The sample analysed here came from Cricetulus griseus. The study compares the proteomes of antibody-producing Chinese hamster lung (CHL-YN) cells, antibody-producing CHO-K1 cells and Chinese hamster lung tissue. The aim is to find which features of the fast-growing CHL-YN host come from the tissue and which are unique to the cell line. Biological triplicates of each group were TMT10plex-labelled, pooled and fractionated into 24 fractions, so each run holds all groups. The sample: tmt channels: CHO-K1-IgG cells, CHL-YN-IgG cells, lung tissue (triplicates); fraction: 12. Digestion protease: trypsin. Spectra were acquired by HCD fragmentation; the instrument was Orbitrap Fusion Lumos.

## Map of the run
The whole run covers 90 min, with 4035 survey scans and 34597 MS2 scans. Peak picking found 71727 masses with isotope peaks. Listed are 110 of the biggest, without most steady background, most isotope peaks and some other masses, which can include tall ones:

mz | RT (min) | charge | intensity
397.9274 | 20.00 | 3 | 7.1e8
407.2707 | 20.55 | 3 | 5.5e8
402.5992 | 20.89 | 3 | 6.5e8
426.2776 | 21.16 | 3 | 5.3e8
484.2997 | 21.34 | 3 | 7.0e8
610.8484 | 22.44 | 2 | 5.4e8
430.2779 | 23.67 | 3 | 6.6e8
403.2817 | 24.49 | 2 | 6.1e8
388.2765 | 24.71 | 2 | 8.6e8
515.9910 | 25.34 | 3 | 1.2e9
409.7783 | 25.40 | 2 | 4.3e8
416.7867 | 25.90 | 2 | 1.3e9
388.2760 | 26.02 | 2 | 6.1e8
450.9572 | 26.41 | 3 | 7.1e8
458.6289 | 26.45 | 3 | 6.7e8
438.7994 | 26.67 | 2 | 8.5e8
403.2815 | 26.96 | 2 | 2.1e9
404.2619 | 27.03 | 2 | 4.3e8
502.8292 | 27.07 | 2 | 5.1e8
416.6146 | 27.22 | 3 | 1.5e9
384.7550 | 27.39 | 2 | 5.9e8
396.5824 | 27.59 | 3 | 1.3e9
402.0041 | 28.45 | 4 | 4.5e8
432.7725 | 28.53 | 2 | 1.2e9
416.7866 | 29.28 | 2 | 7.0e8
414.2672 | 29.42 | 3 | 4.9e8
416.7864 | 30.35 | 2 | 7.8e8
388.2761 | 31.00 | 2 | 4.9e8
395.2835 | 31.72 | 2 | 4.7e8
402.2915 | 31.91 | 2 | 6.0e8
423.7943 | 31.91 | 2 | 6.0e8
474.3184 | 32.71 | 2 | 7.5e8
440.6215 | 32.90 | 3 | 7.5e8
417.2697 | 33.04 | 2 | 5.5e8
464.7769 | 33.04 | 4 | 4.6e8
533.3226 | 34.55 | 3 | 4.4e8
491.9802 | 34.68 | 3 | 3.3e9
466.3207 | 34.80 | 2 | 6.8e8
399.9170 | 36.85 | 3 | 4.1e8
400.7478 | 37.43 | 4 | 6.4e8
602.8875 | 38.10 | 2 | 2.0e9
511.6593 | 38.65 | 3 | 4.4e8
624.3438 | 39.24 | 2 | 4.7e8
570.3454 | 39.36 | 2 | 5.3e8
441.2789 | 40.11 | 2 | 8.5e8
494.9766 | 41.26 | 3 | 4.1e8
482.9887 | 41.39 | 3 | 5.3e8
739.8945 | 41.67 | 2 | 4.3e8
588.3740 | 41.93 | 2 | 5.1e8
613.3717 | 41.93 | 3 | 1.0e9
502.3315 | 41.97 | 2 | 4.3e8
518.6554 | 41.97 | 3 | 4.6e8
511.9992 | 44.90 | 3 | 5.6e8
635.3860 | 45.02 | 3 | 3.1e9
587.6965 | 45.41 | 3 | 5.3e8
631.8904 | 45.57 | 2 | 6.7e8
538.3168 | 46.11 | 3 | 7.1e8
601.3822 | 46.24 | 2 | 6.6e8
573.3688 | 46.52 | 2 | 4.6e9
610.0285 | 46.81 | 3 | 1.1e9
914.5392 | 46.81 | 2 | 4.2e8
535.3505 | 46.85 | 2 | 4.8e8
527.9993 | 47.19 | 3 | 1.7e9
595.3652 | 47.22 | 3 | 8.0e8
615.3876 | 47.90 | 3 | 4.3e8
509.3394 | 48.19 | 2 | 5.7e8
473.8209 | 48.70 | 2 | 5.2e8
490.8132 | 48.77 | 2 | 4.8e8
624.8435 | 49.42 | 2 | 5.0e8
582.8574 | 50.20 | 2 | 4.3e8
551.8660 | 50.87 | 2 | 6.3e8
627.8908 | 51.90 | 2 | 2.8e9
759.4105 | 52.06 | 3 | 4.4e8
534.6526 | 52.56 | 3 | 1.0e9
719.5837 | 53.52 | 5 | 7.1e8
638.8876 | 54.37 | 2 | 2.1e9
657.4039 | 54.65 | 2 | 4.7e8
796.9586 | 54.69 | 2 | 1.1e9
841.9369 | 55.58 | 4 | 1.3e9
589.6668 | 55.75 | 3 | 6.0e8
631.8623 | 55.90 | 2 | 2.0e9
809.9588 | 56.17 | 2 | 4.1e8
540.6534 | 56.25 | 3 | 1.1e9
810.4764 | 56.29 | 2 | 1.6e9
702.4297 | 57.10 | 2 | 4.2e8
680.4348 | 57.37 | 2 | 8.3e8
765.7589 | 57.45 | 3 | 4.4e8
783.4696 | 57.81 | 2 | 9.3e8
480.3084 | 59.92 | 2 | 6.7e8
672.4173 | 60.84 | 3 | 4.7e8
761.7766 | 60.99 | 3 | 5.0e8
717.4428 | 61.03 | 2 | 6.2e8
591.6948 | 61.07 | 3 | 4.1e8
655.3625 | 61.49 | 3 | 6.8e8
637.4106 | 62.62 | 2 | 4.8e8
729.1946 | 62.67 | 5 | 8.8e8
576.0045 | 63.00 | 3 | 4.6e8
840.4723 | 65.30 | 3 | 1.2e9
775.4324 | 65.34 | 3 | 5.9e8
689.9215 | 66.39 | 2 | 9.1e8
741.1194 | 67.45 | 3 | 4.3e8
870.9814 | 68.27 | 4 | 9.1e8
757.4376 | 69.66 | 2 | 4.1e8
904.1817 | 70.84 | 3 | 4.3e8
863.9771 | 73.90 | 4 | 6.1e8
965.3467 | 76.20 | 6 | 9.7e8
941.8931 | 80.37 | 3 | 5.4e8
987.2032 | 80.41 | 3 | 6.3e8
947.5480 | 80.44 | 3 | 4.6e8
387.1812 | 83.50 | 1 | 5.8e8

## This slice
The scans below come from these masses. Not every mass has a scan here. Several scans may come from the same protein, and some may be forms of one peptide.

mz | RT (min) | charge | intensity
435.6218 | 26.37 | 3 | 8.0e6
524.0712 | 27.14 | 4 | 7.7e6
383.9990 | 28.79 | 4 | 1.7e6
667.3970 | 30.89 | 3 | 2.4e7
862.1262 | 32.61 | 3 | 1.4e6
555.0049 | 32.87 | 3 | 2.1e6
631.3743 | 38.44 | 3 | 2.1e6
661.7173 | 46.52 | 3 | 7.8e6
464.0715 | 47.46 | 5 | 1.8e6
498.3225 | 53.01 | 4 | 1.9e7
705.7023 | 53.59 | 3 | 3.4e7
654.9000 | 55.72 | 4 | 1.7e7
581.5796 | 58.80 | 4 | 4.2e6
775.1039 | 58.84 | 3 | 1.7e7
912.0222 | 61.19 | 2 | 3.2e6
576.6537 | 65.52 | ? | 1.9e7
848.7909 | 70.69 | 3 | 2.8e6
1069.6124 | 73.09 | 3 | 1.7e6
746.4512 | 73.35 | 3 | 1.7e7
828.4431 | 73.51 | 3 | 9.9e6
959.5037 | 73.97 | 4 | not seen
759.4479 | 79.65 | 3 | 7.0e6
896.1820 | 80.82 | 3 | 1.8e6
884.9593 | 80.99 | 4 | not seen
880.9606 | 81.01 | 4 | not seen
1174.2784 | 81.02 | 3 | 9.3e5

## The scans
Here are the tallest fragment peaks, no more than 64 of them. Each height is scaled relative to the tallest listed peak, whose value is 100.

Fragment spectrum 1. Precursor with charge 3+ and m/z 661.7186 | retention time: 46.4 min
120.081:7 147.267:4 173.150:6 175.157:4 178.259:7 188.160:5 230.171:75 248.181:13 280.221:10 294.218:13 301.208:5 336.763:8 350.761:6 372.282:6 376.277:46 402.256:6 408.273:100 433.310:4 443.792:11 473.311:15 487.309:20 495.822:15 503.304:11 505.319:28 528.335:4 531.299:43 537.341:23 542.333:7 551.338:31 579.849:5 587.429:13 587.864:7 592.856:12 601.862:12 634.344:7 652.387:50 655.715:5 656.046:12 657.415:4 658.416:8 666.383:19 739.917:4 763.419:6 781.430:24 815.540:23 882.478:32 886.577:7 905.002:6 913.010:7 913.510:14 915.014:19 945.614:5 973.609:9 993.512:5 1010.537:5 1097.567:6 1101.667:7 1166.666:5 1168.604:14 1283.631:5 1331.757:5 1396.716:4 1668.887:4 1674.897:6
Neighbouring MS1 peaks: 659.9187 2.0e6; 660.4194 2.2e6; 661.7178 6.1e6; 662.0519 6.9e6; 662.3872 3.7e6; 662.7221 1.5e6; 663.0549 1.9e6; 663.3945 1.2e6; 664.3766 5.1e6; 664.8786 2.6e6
Peptide: (+229.16)-K(+229.16)IDASQTEFEK(+229.16) (high)
Assigned peaks: Imm-F at 120.081; tag ion at 230.171; b1^2 at 294.218; b2^2 at 350.761; y1 at 376.277; b3^2 at 408.273; b4^2 at 443.792; b5^2 at 487.309; y2 at 505.319; b6-18^2 at 542.333; b6^2 at 551.338; b1 at 587.429; b7-18^2 at 592.856; b7^2 at 601.862; y3 at 652.387; prec-18^3 at 655.715; prec-17^3 at 656.046; b8^2 at 666.383; b9^2 at 739.917; y4-18 at 763.419; y4 at 781.430; b3 at 815.540; y5 at 882.478; b4 at 886.577; a5 at 945.614; b5 at 973.609; y6-17 at 993.512; y6 at 1010.537; y7 at 1097.567; b6 at 1101.667; y8 at 1168.604; y9 at 1283.631; b8 at 1331.757; y10 at 1396.716

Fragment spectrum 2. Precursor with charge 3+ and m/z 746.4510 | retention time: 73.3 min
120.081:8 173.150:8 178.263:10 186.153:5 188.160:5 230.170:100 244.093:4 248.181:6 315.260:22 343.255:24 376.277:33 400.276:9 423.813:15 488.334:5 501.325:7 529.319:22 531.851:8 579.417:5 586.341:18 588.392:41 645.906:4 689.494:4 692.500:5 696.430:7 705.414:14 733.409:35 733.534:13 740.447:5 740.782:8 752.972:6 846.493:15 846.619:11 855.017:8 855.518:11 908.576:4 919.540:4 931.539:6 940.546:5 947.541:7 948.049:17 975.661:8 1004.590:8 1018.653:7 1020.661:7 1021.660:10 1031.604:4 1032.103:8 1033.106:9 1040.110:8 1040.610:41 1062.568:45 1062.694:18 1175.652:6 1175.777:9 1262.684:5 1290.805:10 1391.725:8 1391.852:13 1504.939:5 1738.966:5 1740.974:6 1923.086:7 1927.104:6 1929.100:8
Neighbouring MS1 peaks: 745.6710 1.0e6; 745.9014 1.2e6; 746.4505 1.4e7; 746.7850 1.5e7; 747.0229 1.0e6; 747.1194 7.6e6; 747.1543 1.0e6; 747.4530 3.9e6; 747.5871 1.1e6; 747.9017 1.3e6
Peptide: (+229.16)-IGEGFLTDLSELK(+229.16)K(+229.16) (high)
Assigned peaks: Imm-F at 120.081; tag ion at 230.170; int(GEG) at 244.093; a1 at 315.260; b1 at 343.255; y1 at 376.277; b2 at 400.276; y3^2 at 423.813; y4^2 at 488.334; a3 at 501.325; b3 at 529.319; y5^2 at 531.851; b4 at 586.341; y6^2 at 588.392; y7^2 at 645.906; y8^2 at 696.430; a5 at 705.414; b5 at 733.409; y2 at 733.534; prec-18^3 at 740.447; prec-17^3 at 740.782; y9^2 at 752.972; b6 at 846.493; y3 at 846.619; y11^2 at 855.017; y11^2 M+1 at 855.518; y12^2 at 919.540; b13^2 at 931.539; b7 at 947.541; y13^2 at 948.049; y4 at 975.661; b8 at 1062.568; y5 at 1062.694; b9 at 1175.652; y6 at 1175.777; b10 at 1262.684; y7 at 1290.805; b11 at 1391.725; y8 at 1391.852; y9 at 1504.939

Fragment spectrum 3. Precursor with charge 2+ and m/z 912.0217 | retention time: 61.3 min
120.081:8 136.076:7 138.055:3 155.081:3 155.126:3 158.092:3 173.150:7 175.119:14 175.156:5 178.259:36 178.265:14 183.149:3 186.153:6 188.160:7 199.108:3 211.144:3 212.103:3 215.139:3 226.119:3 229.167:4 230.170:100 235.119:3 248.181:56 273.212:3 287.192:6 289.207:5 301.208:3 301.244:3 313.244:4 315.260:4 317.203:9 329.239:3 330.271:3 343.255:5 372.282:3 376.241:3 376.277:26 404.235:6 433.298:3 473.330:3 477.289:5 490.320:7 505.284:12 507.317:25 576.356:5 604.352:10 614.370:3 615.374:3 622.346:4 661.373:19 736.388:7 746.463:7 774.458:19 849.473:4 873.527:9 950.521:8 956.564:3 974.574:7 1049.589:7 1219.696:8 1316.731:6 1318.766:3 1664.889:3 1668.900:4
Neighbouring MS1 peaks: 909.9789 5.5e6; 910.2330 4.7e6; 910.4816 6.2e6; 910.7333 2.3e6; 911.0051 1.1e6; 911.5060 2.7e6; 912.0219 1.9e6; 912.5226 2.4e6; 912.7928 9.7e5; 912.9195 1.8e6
Peptide: (+229.16)-SSTVGLVTLNDMK(+229.16) (high)
Assigned peaks: tag ion at 230.170; a1 at 289.207; b1 at 317.203; a2 at 376.241; y1 at 376.277; b2 at 404.235; a3 at 477.289; b3 at 505.284; y2 at 507.317; a4 at 576.356; b4 at 604.352; y3 at 622.346; b5 at 661.373; y4 at 736.388; a6 at 746.463; b6 at 774.458; y5 at 849.473; b7 at 873.527; y6 at 950.521; b8-18 at 956.564; b8 at 974.574; y7 at 1049.589; y9 at 1219.696; b11 at 1316.731; y10 at 1318.766

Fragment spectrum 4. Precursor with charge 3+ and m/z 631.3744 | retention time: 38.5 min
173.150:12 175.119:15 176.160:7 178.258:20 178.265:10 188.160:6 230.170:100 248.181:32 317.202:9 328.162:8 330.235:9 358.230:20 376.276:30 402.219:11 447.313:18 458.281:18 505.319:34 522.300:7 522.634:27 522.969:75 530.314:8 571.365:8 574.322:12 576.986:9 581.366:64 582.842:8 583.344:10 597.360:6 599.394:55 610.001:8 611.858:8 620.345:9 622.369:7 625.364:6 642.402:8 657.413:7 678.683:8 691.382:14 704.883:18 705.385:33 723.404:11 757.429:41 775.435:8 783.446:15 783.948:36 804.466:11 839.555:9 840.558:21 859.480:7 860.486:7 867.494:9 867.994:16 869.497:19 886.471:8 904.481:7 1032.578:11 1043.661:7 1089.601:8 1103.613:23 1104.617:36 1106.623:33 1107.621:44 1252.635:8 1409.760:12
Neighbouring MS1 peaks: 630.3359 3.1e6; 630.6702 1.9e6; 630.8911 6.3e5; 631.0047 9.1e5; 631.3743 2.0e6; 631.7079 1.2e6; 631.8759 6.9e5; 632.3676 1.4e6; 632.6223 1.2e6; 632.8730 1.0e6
Peptide: (+229.16)-SVNISENK(+229.16)DAK(+229.16) (fairly high)
Assigned peaks: tag ion at 230.170; b1 at 317.202; y1 at 376.276; y2 at 447.313; b3 at 530.314; y7^2 at 625.364; b9^2 at 723.404; b6 at 859.480; b6 M+1 at 860.486

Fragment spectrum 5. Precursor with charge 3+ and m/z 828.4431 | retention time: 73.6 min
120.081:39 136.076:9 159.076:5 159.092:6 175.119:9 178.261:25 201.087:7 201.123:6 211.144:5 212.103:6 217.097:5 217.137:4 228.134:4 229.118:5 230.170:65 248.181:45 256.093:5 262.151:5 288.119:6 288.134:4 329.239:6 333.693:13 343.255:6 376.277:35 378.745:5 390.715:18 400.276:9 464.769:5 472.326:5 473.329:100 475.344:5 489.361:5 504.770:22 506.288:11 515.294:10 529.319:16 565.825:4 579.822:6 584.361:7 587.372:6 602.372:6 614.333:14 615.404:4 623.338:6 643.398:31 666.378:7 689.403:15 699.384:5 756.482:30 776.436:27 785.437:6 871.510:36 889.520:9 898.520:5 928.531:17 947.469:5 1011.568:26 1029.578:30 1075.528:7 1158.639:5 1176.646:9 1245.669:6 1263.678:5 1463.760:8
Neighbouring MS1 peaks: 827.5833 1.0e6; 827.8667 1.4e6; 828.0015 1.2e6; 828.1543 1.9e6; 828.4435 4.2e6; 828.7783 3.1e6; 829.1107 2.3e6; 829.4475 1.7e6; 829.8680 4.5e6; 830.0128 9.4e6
Peptide: (+229.16)-VNSLLDGTFSAEMLSSEPK(+229.16) (high)
Assigned peaks: Imm-F at 120.081; int(GT) at 159.076; int(AE) at 201.087; int(SL) at 201.123; int(LD) at 229.118; tag ion at 230.170; int(SAE) at 288.119; b1 at 329.239; y1 at 376.277; y2 at 473.329; y3-18 at 584.361; y3 at 602.372; a4 at 615.404; b4 at 643.398; y4 at 689.403; b5 at 756.482; y5 at 776.436; b6 at 871.510; y6 at 889.520; b7 at 928.531; b8-18 at 1011.568; b8 at 1029.578; b9-18 at 1158.639; b9 at 1176.646; b10-18 at 1245.669; b10 at 1263.678; b12 at 1463.760

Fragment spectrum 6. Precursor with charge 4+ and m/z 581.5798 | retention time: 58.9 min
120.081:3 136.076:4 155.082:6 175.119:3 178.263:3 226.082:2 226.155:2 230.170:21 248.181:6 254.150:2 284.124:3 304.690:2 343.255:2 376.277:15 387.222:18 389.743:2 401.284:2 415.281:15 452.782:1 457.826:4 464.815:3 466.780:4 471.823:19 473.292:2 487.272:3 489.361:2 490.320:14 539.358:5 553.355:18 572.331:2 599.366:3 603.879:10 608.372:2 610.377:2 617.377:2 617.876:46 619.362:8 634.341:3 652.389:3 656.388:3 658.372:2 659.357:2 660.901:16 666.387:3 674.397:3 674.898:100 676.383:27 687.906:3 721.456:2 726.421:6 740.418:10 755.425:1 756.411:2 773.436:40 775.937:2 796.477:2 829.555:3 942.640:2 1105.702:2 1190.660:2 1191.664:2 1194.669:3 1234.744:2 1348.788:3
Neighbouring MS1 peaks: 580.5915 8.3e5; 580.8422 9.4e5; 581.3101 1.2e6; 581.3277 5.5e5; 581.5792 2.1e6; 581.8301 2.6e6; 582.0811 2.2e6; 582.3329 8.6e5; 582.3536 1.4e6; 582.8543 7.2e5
Peptide: (+229.16)-LK(+229.16)EIYENMAPGENK(+229.16) (high)
Assigned peaks: Imm-Y at 136.076; int(PG) at 155.082; tag ion at 230.170; int(PGE) at 284.124; b1 at 343.255; y1 at 376.277; y5^2 at 387.222; b3^2 at 415.281; b4^2 at 471.823; y2-17 at 473.292; y2 at 490.320; b5^2 at 553.355; b6^2 at 617.876; y3 at 619.362; y4-18 at 658.372; y4-17 at 659.357; b7-17^2 at 666.387; b7^2 at 674.898; y4 at 676.383; b8^2 at 740.418; y5-18 at 755.425; y5-17 at 756.411; y5 at 773.436; b9^2 at 775.937; b3 at 829.555; b4 at 942.640; b5 at 1105.702; b6 at 1234.744; b7 at 1348.788

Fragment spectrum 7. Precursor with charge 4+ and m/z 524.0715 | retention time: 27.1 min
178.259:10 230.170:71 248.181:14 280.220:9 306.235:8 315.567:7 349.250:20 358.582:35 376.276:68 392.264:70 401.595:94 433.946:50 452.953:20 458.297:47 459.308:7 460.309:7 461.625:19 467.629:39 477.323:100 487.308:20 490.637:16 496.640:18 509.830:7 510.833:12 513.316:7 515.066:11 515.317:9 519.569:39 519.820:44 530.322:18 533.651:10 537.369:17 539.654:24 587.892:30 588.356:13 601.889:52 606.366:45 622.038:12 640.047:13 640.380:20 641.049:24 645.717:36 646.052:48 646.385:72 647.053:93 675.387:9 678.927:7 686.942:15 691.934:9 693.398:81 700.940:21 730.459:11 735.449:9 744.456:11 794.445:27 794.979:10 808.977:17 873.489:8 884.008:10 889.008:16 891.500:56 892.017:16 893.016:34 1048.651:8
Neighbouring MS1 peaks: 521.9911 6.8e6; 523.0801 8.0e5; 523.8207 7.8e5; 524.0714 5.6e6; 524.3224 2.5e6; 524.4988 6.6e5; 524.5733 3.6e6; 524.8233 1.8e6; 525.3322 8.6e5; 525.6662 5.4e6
Peptide: (+229.16)-K(+229.16)K(+229.16)EEPTSETK(+229.16) (high)
Assigned peaks: tag ion at 230.170; b2^3 at 315.567; b3^3 at 358.582; y1 at 376.276; b4^3 at 401.595; b5^3 at 433.946; y2-18 at 459.308; b6^3 at 467.629; y2 at 477.323; int(K(+229.16)E) at 487.308; b7^3 at 496.640; prec-18^4 at 519.569; prec-17^4 at 519.820; b3^2 at 537.369; b8^3 at 539.654; y3-18 at 588.356; b4^2 at 601.889; y3 at 606.366; y4-18 at 675.387; b6-18^2 at 691.934; y4 at 693.398; b6^2 at 700.940; b7-18^2 at 735.449; b7^2 at 744.456; y5 at 794.445; b8^2 at 808.977; y6-18 at 873.489; y6 at 891.500

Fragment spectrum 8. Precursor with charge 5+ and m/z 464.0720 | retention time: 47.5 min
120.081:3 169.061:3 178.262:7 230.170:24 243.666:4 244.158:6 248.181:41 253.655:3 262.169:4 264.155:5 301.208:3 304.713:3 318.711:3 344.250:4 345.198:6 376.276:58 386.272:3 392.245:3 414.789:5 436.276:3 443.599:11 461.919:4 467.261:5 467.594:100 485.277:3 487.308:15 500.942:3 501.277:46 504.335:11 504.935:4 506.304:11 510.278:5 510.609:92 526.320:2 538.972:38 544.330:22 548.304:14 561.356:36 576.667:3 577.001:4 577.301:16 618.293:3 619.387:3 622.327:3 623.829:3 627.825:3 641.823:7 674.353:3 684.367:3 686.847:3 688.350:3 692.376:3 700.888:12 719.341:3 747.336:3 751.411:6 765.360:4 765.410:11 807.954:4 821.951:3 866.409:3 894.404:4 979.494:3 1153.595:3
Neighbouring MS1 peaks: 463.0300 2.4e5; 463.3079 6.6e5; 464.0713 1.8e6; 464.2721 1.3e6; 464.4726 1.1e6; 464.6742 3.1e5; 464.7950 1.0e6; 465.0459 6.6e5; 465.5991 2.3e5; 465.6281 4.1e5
Peptide: unassigned

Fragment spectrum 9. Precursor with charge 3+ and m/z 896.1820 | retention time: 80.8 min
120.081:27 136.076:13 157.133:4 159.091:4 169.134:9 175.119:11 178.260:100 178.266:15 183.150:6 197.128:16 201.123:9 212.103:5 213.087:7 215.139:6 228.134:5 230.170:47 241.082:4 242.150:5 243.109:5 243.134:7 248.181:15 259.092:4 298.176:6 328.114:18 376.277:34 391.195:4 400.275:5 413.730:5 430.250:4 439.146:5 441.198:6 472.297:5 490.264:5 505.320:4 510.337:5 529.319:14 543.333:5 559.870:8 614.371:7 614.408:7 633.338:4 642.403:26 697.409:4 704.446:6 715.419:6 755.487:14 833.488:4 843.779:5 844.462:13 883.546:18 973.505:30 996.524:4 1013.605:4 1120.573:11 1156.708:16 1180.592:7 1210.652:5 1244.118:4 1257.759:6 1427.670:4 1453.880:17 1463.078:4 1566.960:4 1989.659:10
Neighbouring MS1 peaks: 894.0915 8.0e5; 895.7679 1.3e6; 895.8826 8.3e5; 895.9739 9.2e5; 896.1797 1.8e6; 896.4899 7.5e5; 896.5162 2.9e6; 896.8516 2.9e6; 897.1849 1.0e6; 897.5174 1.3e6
Peptide: (+229.16)-AELATEEFLPVTPILEGFVILR (high)
Assigned peaks: Imm-F at 120.081; y1 at 175.119; tag ion at 230.170; int(PVT) at 298.176; b2 at 430.250; b3 at 543.333; b4 at 614.371; b5-18 at 697.409; y6 at 704.446; b5 at 715.419; y7 at 833.488; b6 at 844.462; b7 at 973.505; b8 at 1120.573; y10 at 1156.708; y11 at 1257.759; y13 at 1453.880; y14 at 1566.960

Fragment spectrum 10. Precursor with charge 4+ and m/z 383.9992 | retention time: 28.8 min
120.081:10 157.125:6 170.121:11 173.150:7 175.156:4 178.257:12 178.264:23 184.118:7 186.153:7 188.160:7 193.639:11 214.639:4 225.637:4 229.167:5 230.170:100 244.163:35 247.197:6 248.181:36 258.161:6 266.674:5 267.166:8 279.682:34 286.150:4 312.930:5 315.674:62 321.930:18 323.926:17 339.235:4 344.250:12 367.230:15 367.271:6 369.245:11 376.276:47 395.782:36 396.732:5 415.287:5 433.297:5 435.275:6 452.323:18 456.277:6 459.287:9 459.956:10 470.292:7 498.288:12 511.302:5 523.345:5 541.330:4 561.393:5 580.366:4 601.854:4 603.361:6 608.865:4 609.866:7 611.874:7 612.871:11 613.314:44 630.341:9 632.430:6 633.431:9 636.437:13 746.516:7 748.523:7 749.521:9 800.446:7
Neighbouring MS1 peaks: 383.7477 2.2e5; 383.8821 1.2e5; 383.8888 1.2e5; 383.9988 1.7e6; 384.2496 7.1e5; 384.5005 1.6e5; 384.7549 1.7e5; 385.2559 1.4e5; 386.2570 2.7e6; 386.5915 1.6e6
Peptide: (+229.16)-REDLGK(+229.16)K(+229.16) (high)
Assigned peaks: b1^2 at 193.639; tag ion at 230.170; b2^2 at 258.161; b3^2 at 315.674; y2^2 at 367.271; y1 at 376.276; y3^2 at 395.782; y4^2 at 452.323; b2-17 at 498.288; b3-17 at 613.314; b3 at 630.341; b5 at 800.446

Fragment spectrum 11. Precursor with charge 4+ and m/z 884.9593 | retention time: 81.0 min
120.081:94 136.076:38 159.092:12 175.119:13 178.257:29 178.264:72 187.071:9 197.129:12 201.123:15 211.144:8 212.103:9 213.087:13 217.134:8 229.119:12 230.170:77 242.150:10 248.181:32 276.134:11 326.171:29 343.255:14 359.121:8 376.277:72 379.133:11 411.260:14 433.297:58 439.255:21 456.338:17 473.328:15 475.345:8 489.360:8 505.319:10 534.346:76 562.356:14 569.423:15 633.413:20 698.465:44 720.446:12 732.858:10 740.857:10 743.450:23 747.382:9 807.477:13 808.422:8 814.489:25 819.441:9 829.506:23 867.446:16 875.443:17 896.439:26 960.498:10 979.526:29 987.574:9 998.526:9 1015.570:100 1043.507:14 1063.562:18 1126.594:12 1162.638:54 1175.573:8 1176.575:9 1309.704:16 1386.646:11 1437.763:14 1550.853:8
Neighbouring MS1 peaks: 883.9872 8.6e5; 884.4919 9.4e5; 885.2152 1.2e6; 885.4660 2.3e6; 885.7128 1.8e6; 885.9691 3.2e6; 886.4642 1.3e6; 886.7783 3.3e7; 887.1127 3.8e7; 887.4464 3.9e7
Peptide: (+229.16)-EAPADM(+15.99)GAHQGVAVLGIALIAMGEEIGAEMALR (low); else (+229.16)-EAPADMGAHQGVAVLGIALIAM(+15.99)GEEIGAEMALR (very low)
The peaks do not settle the modification site.
Assigned peaks, assuming the first: y1 at 175.119; tag ion at 230.170; b13^2 at 740.857; y7 at 747.382; b16^2 at 875.443; y19^2 at 979.526; y11 at 1175.573; y11 M+1 at 1176.575

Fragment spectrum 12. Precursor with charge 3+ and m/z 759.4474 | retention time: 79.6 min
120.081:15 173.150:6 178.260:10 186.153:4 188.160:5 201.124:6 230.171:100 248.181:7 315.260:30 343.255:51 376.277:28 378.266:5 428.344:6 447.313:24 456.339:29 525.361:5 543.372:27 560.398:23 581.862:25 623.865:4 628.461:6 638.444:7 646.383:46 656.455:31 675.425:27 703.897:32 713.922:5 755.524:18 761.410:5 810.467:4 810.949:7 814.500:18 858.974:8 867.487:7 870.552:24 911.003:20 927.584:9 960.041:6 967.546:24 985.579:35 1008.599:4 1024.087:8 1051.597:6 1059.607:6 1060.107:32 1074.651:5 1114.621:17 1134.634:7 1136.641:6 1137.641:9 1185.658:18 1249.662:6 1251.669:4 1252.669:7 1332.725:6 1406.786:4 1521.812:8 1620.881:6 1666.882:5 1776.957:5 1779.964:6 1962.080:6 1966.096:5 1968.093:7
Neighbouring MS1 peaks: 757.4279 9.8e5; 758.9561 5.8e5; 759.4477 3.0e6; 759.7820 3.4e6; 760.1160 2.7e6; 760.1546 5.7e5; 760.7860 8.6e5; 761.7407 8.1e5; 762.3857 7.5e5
Peptide: (+229.16)-LLSLVDDEAFIRDIAK(+229.16) (high)
Assigned peaks: Imm-F at 120.081; int(LS) at 201.124; tag ion at 230.171; a1 at 315.260; b1 at 343.255; y1 at 376.277; a2 at 428.344; y2 at 447.313; b2 at 456.339; b3-18 at 525.361; b3 at 543.372; y3 at 560.398; y8^2 at 581.862; a4 at 628.461; b4-18 at 638.444; y9^2 at 646.383; b4 at 656.455; y4 at 675.425; y10^2 at 703.897; b5 at 755.524; y11^2 at 761.410; y12^2 at 810.949; y5-17 at 814.500; b13^2 at 858.974; y13^2 at 867.487; b6 at 870.552; y14^2 at 911.003; y6-17 at 927.584; y15^2 at 967.546; b7 at 985.579; y7-17 at 1074.651; b8 at 1114.621; b9 at 1185.658; b10 at 1332.725; y10 at 1406.786; y11 at 1521.812; y12 at 1620.881

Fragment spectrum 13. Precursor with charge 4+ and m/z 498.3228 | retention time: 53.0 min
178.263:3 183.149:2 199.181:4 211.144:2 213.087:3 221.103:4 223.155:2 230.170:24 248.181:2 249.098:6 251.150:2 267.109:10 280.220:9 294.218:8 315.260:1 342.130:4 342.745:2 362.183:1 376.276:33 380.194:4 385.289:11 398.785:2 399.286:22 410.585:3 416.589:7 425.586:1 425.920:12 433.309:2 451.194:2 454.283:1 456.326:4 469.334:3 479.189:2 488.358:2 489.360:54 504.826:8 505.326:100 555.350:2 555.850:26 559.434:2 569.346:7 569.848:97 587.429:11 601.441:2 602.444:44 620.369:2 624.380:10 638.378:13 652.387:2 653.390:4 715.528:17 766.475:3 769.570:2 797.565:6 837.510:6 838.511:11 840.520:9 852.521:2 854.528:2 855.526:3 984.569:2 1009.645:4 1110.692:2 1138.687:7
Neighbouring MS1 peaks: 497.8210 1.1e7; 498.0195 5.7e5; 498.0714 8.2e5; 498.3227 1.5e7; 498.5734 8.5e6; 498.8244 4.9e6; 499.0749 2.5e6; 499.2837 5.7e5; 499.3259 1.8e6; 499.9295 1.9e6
Peptide: (+229.16)-K(+229.16)PIPDEHLILK(+229.16) (high)
Assigned peaks: int(PI-28) at 183.149; int(PI) at 211.144; int(PD) at 213.087; int(HL-28) at 223.155; tag ion at 230.170; int(EH-18) at 249.098; int(HL) at 251.150; int(EH) at 267.109; b1^2 at 294.218; int(PDE) at 342.130; b2^2 at 342.745; int(EHL-18) at 362.183; y1 at 376.276; int(EHL) at 380.194; b3^2 at 399.286; b7^3 at 425.920; int(PDEH) at 479.189; y2 at 489.360; b5^2 at 505.326; a1 at 559.434; b6^2 at 569.848; b1 at 587.429; y3 at 602.444; b7^2 at 638.378; y4 at 715.528; a3 at 769.570; b3 at 797.565; b5 at 1009.645; a6 at 1110.692; b6 at 1138.687

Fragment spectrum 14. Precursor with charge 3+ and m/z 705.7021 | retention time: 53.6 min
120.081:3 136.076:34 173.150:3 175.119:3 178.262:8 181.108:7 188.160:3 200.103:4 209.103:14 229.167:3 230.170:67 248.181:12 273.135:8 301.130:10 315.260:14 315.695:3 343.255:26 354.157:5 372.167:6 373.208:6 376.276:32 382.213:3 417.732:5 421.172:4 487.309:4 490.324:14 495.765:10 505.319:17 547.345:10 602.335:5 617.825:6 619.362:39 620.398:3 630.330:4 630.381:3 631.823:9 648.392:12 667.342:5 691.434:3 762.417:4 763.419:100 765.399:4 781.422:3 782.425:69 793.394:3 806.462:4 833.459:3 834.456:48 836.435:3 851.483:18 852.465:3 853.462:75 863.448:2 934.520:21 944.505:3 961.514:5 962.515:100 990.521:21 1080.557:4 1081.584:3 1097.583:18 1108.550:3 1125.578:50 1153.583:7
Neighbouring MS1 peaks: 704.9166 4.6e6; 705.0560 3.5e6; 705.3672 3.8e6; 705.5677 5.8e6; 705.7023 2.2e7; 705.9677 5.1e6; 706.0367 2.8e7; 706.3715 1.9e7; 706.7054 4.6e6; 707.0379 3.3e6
Peptide: (+229.16)-IFGTDAQYHAYNEK(+229.16) (high)
Assigned peaks: Imm-F at 120.081; Imm-Y at 136.076; int(HA-28) at 181.108; int(AQ) at 200.103; int(HA) at 209.103; tag ion at 230.170; int(YH-28) at 273.135; int(YH) at 301.130; a1 at 315.260; b1 at 343.255; int(YHA) at 372.167; y1 at 376.276; int(FGTD) at 421.172; y2-18 at 487.309; b2 at 490.324; y6^2 at 495.765; y2 at 505.319; b3 at 547.345; y3-17 at 602.335; y3 at 619.362; a4 at 620.398; b4-18 at 630.381; b9^2 at 631.823; b4 at 648.392; b10^2 at 667.342; b5 at 763.419; y4-17 at 765.399; y4 at 782.425; a6 at 806.462; b6 at 834.456; y5-17 at 836.435; y5 at 853.462; a7 at 934.520; b7-18 at 944.505; b7 at 962.515; y6 at 990.521; a8 at 1097.583; b8-17 at 1108.550; b8 at 1125.578; y7 at 1153.583

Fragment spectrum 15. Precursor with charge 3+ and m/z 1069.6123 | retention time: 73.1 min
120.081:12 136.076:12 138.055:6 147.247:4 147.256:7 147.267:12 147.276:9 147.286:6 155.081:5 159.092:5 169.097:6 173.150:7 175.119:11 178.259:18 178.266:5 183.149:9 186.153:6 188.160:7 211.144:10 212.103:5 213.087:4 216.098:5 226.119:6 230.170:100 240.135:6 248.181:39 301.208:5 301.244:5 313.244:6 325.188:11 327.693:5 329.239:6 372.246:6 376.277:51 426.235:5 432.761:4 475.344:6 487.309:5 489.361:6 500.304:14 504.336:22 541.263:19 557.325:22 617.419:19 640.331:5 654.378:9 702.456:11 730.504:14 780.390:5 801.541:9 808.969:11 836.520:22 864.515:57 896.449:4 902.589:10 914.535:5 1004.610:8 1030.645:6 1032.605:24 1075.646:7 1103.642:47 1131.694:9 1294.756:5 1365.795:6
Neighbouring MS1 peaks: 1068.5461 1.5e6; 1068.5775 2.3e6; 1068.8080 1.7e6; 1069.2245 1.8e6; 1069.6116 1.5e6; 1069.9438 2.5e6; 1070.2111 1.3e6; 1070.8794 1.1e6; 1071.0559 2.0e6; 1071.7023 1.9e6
Peptide: (+229.16)-AAQGPPLPAAPLNTDVVAYTQTALLQK(+229.16) (high)
Assigned peaks: Imm-Y at 136.076; int(GP) at 155.081; int(PA) at 169.097; int(PL-28) at 183.149; int(PL) at 211.144; int(NT) at 216.098; tag ion at 230.170; int(PAA) at 240.135; b1 at 301.208; int(PLN) at 325.188; b2 at 372.246; y1 at 376.277; int(PLNT) at 426.235; y2-17 at 487.309; b3 at 500.304; y2 at 504.336; int(PLNTD) at 541.263; b4 at 557.325; y3 at 617.419; int(PLNTDV) at 640.331; b5 at 654.378; y4 at 730.504; y5 at 801.541; a7 at 836.520; b7 at 864.515; y6 at 902.589; a9 at 1004.610; y7 at 1030.645; b9 at 1032.605; a10 at 1075.646; b10 at 1103.642; y8 at 1131.694; y9 at 1294.756; y10 at 1365.795

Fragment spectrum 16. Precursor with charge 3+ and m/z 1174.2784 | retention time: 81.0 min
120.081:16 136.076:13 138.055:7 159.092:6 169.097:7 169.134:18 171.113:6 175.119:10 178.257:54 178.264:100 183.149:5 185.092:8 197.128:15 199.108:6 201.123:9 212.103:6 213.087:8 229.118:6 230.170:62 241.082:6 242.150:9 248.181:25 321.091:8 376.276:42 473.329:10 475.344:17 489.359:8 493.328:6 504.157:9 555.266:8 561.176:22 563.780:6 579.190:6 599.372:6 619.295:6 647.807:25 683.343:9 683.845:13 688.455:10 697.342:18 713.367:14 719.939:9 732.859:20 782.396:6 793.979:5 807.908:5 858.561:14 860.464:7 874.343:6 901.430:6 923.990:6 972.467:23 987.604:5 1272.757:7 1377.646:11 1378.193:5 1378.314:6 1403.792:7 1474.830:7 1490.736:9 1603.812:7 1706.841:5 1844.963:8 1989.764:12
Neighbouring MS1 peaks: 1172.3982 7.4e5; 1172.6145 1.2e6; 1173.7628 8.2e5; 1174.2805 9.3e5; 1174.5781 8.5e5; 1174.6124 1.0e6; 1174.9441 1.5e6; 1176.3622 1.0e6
Peptide: (+229.16)-EAPADMGAHQGVAVLGIALIAMGEEIGAEMALR (high)
Assigned peaks: y1 at 175.119; tag ion at 230.170; int(GIA) at 242.150; b9^2 at 555.266; b10^2 at 619.295; b11^2 at 647.807; b12^2 at 697.342; b5 at 713.367; b13^2 at 732.859; b14^2 at 782.396; y8 at 860.464; b7 at 901.430; b17^2 at 923.990; b8 at 972.467; y13 at 1377.646; y14 at 1490.736; y15 at 1603.812; y18 at 1844.963

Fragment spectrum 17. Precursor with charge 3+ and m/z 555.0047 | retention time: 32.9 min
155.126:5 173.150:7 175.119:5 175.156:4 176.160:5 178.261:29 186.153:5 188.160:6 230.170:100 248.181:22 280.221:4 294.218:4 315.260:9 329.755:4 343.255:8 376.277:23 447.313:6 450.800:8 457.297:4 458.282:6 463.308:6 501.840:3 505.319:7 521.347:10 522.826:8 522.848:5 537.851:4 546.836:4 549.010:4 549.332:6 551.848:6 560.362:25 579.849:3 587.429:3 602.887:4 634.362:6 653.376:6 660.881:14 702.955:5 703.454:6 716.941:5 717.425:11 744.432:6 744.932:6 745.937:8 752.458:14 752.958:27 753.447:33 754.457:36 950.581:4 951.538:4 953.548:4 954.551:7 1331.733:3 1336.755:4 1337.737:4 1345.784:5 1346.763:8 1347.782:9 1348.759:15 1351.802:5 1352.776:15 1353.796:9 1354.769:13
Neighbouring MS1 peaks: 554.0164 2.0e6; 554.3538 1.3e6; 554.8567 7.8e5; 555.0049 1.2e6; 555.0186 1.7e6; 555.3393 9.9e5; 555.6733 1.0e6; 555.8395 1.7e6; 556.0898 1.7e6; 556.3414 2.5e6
Peptide: (+229.16)-LNNTK(+229.16)EEK(+229.16) (fairly high)
Assigned peaks: tag ion at 230.170; a1 at 315.260; b1 at 343.255; y1 at 376.277; b2 at 457.297; y2 at 505.319; y5^2 at 546.836; prec-17^3 at 549.332; b6^2 at 579.849; y3 at 634.362; y7^2 at 660.881

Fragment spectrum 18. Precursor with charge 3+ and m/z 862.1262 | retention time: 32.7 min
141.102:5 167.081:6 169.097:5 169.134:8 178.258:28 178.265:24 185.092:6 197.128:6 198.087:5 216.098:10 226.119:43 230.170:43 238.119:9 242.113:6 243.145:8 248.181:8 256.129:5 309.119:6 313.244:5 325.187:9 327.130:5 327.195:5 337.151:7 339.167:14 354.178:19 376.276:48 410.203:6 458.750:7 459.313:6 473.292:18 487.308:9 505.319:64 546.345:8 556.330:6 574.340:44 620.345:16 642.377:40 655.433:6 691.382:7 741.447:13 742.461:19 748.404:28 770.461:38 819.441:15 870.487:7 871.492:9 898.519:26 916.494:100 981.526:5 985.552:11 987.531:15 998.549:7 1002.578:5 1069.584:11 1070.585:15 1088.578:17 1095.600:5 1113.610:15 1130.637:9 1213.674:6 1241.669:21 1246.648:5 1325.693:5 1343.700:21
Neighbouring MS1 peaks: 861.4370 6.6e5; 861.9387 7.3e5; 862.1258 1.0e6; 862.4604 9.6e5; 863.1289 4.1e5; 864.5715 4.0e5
Peptide: DK(+229.16)TPVQSQQPSATAPAGADEK(+229.16) (high)
Assigned peaks: int(AP-28) at 141.102; int(PS-18) at 167.081; int(AP) at 169.097; int(PV-28) at 169.134; int(PS) at 185.092; int(PV) at 197.128; int(QS-18) at 198.087; int(QS) at 216.098; int(QP) at 226.119; tag ion at 230.170; int(PSA-18) at 238.119; int(PSA) at 256.129; int(PVQ) at 325.187; b4-18^2 at 327.195; int(QQP) at 354.178; y1 at 376.276; y7^2 at 458.750; int(K(+229.16)T) at 459.313; b2 at 473.292; y2-18 at 487.308; y2 at 505.319; a3 at 546.345; b3-18 at 556.330; b3 at 574.340; y3 at 620.345; int(K(+229.16)TPV) at 655.433; y4 at 691.382; a5 at 742.461; y5 at 748.404; b5 at 770.461; y6 at 819.441; b6 at 898.519; y7 at 916.494; b7 at 985.552; y8 at 987.531; y9 at 1088.578; b8-18 at 1095.600; b8 at 1113.610; a9 at 1213.674; b9 at 1241.669; y11 at 1246.648; y12-18 at 1325.693; y12 at 1343.700

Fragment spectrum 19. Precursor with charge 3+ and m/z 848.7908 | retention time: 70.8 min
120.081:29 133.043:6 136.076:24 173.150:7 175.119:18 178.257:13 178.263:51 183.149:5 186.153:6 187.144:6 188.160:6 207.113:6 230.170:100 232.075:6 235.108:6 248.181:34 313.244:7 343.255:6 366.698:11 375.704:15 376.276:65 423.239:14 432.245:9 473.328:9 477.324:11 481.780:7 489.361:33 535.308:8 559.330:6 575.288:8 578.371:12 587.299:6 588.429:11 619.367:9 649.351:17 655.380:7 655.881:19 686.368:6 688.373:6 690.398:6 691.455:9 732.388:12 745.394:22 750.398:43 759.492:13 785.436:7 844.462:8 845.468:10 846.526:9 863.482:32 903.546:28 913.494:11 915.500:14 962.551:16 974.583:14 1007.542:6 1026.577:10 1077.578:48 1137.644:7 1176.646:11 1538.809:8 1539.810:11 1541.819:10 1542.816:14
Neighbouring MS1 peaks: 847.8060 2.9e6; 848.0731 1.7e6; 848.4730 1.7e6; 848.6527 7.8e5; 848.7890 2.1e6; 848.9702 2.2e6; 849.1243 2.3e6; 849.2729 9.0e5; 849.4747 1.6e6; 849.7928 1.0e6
Peptide: (+229.16)-SFANTLVDVC(+57.02)AYAGSGNVLK(+229.16) (high)
Assigned peaks: Imm-F at 120.081; Imm-C(cam) at 133.043; Imm-Y at 136.076; int(AY-28) at 207.113; tag ion at 230.170; int(C(+57.02)A) at 232.075; int(AY) at 235.108; y1 at 376.276; y2 at 489.361; b3 at 535.308; y3 at 588.429; b4 at 649.351; b5-18 at 732.388; b5 at 750.398; y5 at 759.492; b6-18 at 845.468; y6 at 846.526; b6 at 863.482; y7 at 903.546; b7 at 962.551; y8 at 974.583; b8 at 1077.578; y9 at 1137.644; b9 at 1176.646

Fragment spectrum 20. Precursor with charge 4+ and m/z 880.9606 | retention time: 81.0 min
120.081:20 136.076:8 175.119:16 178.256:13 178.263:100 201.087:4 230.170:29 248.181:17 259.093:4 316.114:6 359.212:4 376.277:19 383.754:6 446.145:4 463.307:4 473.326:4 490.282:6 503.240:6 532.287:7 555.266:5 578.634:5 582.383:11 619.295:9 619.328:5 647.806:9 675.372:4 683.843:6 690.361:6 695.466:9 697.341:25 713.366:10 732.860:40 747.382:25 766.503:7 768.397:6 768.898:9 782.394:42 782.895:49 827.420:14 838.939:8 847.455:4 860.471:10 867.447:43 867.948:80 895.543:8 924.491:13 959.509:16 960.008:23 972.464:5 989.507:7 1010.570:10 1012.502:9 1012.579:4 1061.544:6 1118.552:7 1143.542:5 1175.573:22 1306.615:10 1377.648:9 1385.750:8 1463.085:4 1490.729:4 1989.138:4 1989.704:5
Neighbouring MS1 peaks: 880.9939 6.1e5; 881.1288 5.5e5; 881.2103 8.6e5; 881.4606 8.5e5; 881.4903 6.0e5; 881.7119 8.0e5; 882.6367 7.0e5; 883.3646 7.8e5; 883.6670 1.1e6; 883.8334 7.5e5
Same neutral mass as scan 16, at another charge and at about the same time. Shared peaks include that scan's b11^2, b12^2, b13^2, b14^2, y1, y8, y13 and y14.
Peptide: (+229.16)-EAPADMGAHQGVAVLGIALIAMGEEIGAEMALR (high)
Assigned peaks: y1 at 175.119; tag ion at 230.170; int(GEE) at 316.114; b1 at 359.212; y4 at 490.282; b9^2 at 555.266; b10^2 at 619.295; y5 at 619.328; b11^2 at 647.806; y6 at 690.361; b12^2 at 697.341; b5 at 713.366; b13^2 at 732.860; y7 at 747.382; b14^2 at 782.394; b14^2 M+1 at 782.895; b15^2 at 838.939; y8 at 860.471; b16^2 at 867.447; b16^2 M+1 at 867.948; b18^2 at 959.509; b18^2 M+1 at 960.008; b8 at 972.464; y9 at 989.507; y10 at 1118.552; y11 at 1175.573; y12 at 1306.615; y13 at 1377.648; y14 at 1490.729

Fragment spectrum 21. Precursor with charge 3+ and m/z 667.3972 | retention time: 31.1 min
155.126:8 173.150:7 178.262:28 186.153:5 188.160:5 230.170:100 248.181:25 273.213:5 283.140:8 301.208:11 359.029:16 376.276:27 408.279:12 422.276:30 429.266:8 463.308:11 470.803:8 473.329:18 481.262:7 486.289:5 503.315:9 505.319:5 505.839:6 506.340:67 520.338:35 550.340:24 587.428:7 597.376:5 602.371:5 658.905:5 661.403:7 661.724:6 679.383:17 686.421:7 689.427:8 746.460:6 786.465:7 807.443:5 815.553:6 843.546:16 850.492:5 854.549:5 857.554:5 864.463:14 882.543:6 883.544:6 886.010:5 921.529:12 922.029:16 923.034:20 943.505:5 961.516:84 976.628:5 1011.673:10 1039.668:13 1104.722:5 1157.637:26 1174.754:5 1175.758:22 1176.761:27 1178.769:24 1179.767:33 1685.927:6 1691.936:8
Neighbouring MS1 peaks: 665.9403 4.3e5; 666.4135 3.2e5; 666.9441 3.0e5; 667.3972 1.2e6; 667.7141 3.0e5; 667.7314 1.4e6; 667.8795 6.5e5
Peptide: (+229.16)-AQGK(+229.16)PVPGQESSK(+229.16) (high)
Assigned peaks: tag ion at 230.170; a1 at 273.213; int(PGQ) at 283.140; b1 at 301.208; y1 at 376.276; b4^2 at 422.276; b2 at 429.266; y2 at 463.308; b5^2 at 470.803; y7^2 at 481.262; b3 at 486.289; b6^2 at 520.338; y3 at 550.340; b8^2 at 597.376; b9^2 at 661.403; prec-17^3 at 661.724; y4 at 679.383; y11^2 at 786.465; y5 at 807.443; a4 at 815.553; b4 at 843.546; y12^2 at 850.492; y6 at 864.463; y7-18 at 943.505; y7 at 961.516; a6 at 1011.673; b6 at 1039.668; y9 at 1157.637

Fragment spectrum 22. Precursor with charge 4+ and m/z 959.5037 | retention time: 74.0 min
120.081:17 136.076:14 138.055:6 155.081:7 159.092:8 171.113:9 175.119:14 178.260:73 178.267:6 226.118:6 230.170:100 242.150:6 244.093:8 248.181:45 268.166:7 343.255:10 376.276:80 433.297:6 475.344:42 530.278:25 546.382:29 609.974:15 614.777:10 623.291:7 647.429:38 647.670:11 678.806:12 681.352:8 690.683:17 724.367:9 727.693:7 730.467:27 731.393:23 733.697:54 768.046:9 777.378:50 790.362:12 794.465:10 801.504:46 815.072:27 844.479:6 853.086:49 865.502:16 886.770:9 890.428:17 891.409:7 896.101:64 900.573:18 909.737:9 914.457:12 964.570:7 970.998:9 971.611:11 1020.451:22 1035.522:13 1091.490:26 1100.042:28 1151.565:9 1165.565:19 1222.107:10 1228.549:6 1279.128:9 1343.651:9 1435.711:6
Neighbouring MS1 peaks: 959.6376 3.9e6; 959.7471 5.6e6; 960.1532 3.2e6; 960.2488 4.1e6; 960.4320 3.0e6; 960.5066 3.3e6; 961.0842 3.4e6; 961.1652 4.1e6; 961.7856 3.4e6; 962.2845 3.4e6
Peptide: (+229.16)-GQDMETEAHQNK(+229.16)LEEMINELAVAM(+15.99)TAVK(+229.16) with an M+1 precursor (high)
Assigned peaks: int(AV) at 171.113; tag ion at 230.170; int(AVA) at 242.150; int(QD) at 244.093; y1 at 376.276; y2 at 475.344; b3 at 530.278; y3 at 546.382; b12^3 at 609.974; b9^2 at 614.777; y4 at 647.429; b13^3 at 647.670; b10^2 at 678.806; b14^3 at 690.683; y5-64 at 730.467; b15^3 at 733.697; b16^3 at 777.378; b5 at 790.362; y5 at 794.465; y6-64 at 801.504; b17^3 at 815.072; b18^3 at 853.086; y6 at 865.502; b6 at 891.409; b19^3 at 896.101; y7-64 at 900.573; b12^2 at 914.457; y7 at 964.570; b13^2 at 970.998; y8-64 at 971.611; b7 at 1020.451; b14^2 at 1035.522; b8 at 1091.490; b15^2 at 1100.042; b16^2 at 1165.565; b17^2 at 1222.107; b9 at 1228.549; b18^2 at 1279.128; b19^2 at 1343.651; b21^2 at 1435.711

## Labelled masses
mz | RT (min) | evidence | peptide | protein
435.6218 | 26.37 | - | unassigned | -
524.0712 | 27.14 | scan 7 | (+229.16)-K(+229.16)K(+229.16)EEPTSETK(+229.16) | Trmt6
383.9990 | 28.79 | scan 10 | (+229.16)-REDLGK(+229.16)K(+229.16) | Sec31a
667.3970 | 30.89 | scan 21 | (+229.16)-AQGK(+229.16)PVPGQESSK(+229.16) | Sec31a
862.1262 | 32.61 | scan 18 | DK(+229.16)TPVQSQQPSATAPAGADEK(+229.16) | Psmd2
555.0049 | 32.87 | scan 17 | (+229.16)-LNNTK(+229.16)EEK(+229.16) | Trappc8
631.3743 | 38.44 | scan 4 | (+229.16)-SVNISENK(+229.16)DAK(+229.16) | Trappc8
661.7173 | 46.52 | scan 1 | (+229.16)-K(+229.16)IDASQTEFEK(+229.16) | Sec31a
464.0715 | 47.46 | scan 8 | unassigned | -
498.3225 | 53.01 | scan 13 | (+229.16)-K(+229.16)PIPDEHLILK(+229.16) | Sec31a
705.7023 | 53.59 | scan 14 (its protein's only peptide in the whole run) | (+229.16)-IFGTDAQYHAYNEK(+229.16) | Msmo1 (rests on one peptide)
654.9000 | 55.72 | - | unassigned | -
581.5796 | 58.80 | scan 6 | (+229.16)-LK(+229.16)EIYENMAPGENK(+229.16) | Psmd2
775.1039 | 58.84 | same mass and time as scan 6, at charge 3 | (+229.16)-LK(+229.16)EIYENMAPGENK(+229.16) | Psmd2
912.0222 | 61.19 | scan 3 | (+229.16)-SSTVGLVTLNDMK(+229.16) | Fam50a
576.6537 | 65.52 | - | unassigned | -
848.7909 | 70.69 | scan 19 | (+229.16)-SFANTLVDVC(+57.02)AYAGSGNVLK(+229.16) | Psmd2
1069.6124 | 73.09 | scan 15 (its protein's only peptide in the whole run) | (+229.16)-AAQGPPLPAAPLNTDVVAYTQTALLQK(+229.16) | Znrd2 (rests on one peptide)
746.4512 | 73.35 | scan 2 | (+229.16)-IGEGFLTDLSELK(+229.16)K(+229.16) | Pygb
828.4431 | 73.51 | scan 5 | (+229.16)-VNSLLDGTFSAEMLSSEPK(+229.16) | Trmt6
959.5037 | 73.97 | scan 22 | (+229.16)-GQDMETEAHQNK(+229.16)LEEMINELAVAM(+15.99)TAVK(+229.16) with an M+1 precursor | TMED2
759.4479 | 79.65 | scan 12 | (+229.16)-LLSLVDDEAFIRDIAK(+229.16) | Pygb
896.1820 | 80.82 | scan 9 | (+229.16)-AELATEEFLPVTPILEGFVILR | Psmd2
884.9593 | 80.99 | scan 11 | (+229.16)-EAPADM(+15.99)GAHQGVAVLGIALIAMGEEIGAEMALR (only a guess) | Psmd2, if the peptide is right
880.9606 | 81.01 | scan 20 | (+229.16)-EAPADMGAHQGVAVLGIALIAMGEEIGAEMALR | Psmd2
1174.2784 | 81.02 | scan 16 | (+229.16)-EAPADMGAHQGVAVLGIALIAMGEEIGAEMALR | Psmd2

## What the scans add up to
- Scans 1, 10, 13 and 21: 4 peptides of Protein transport protein Sec31A (Sec31a, A0A9J7KCA8). These scans cover residues 461-471, 497-503, 789-801 and 1140-1150 of its 1250 residues.
- Scans 2 and 12: 2 peptides of Alpha-1,4 glucan phosphorylase (Pygb, A0A3L7HE11). These scans cover residues 508-537 of its 843 residues.
- Scans 4 and 17: 2 peptides of Trafficking protein particle complex subunit 8 isoform X3 (Trappc8, A0A9J7J978). These scans cover residues 912-919 and 1164-1174 of its 1457 residues.
- Scans 5 and 7: 2 peptides of tRNA (adenine(58)-N(1))-methyltransferase non-catalytic subunit TRM6 (Trmt6, G3GSC9). These scans cover residues 79-88 and 262-280 of its 496 residues.
- Scans 6, 9, 16, 18, 19 and 20: 5 peptides of 26S proteasome non-ATPase regulatory subunit 2 (Psmd2, A0A061IBI6). These scans cover residues 7-27, 106-119, 589-608, 641-673 and 880-901 of its 908 residues. Scan 11 may belong here too.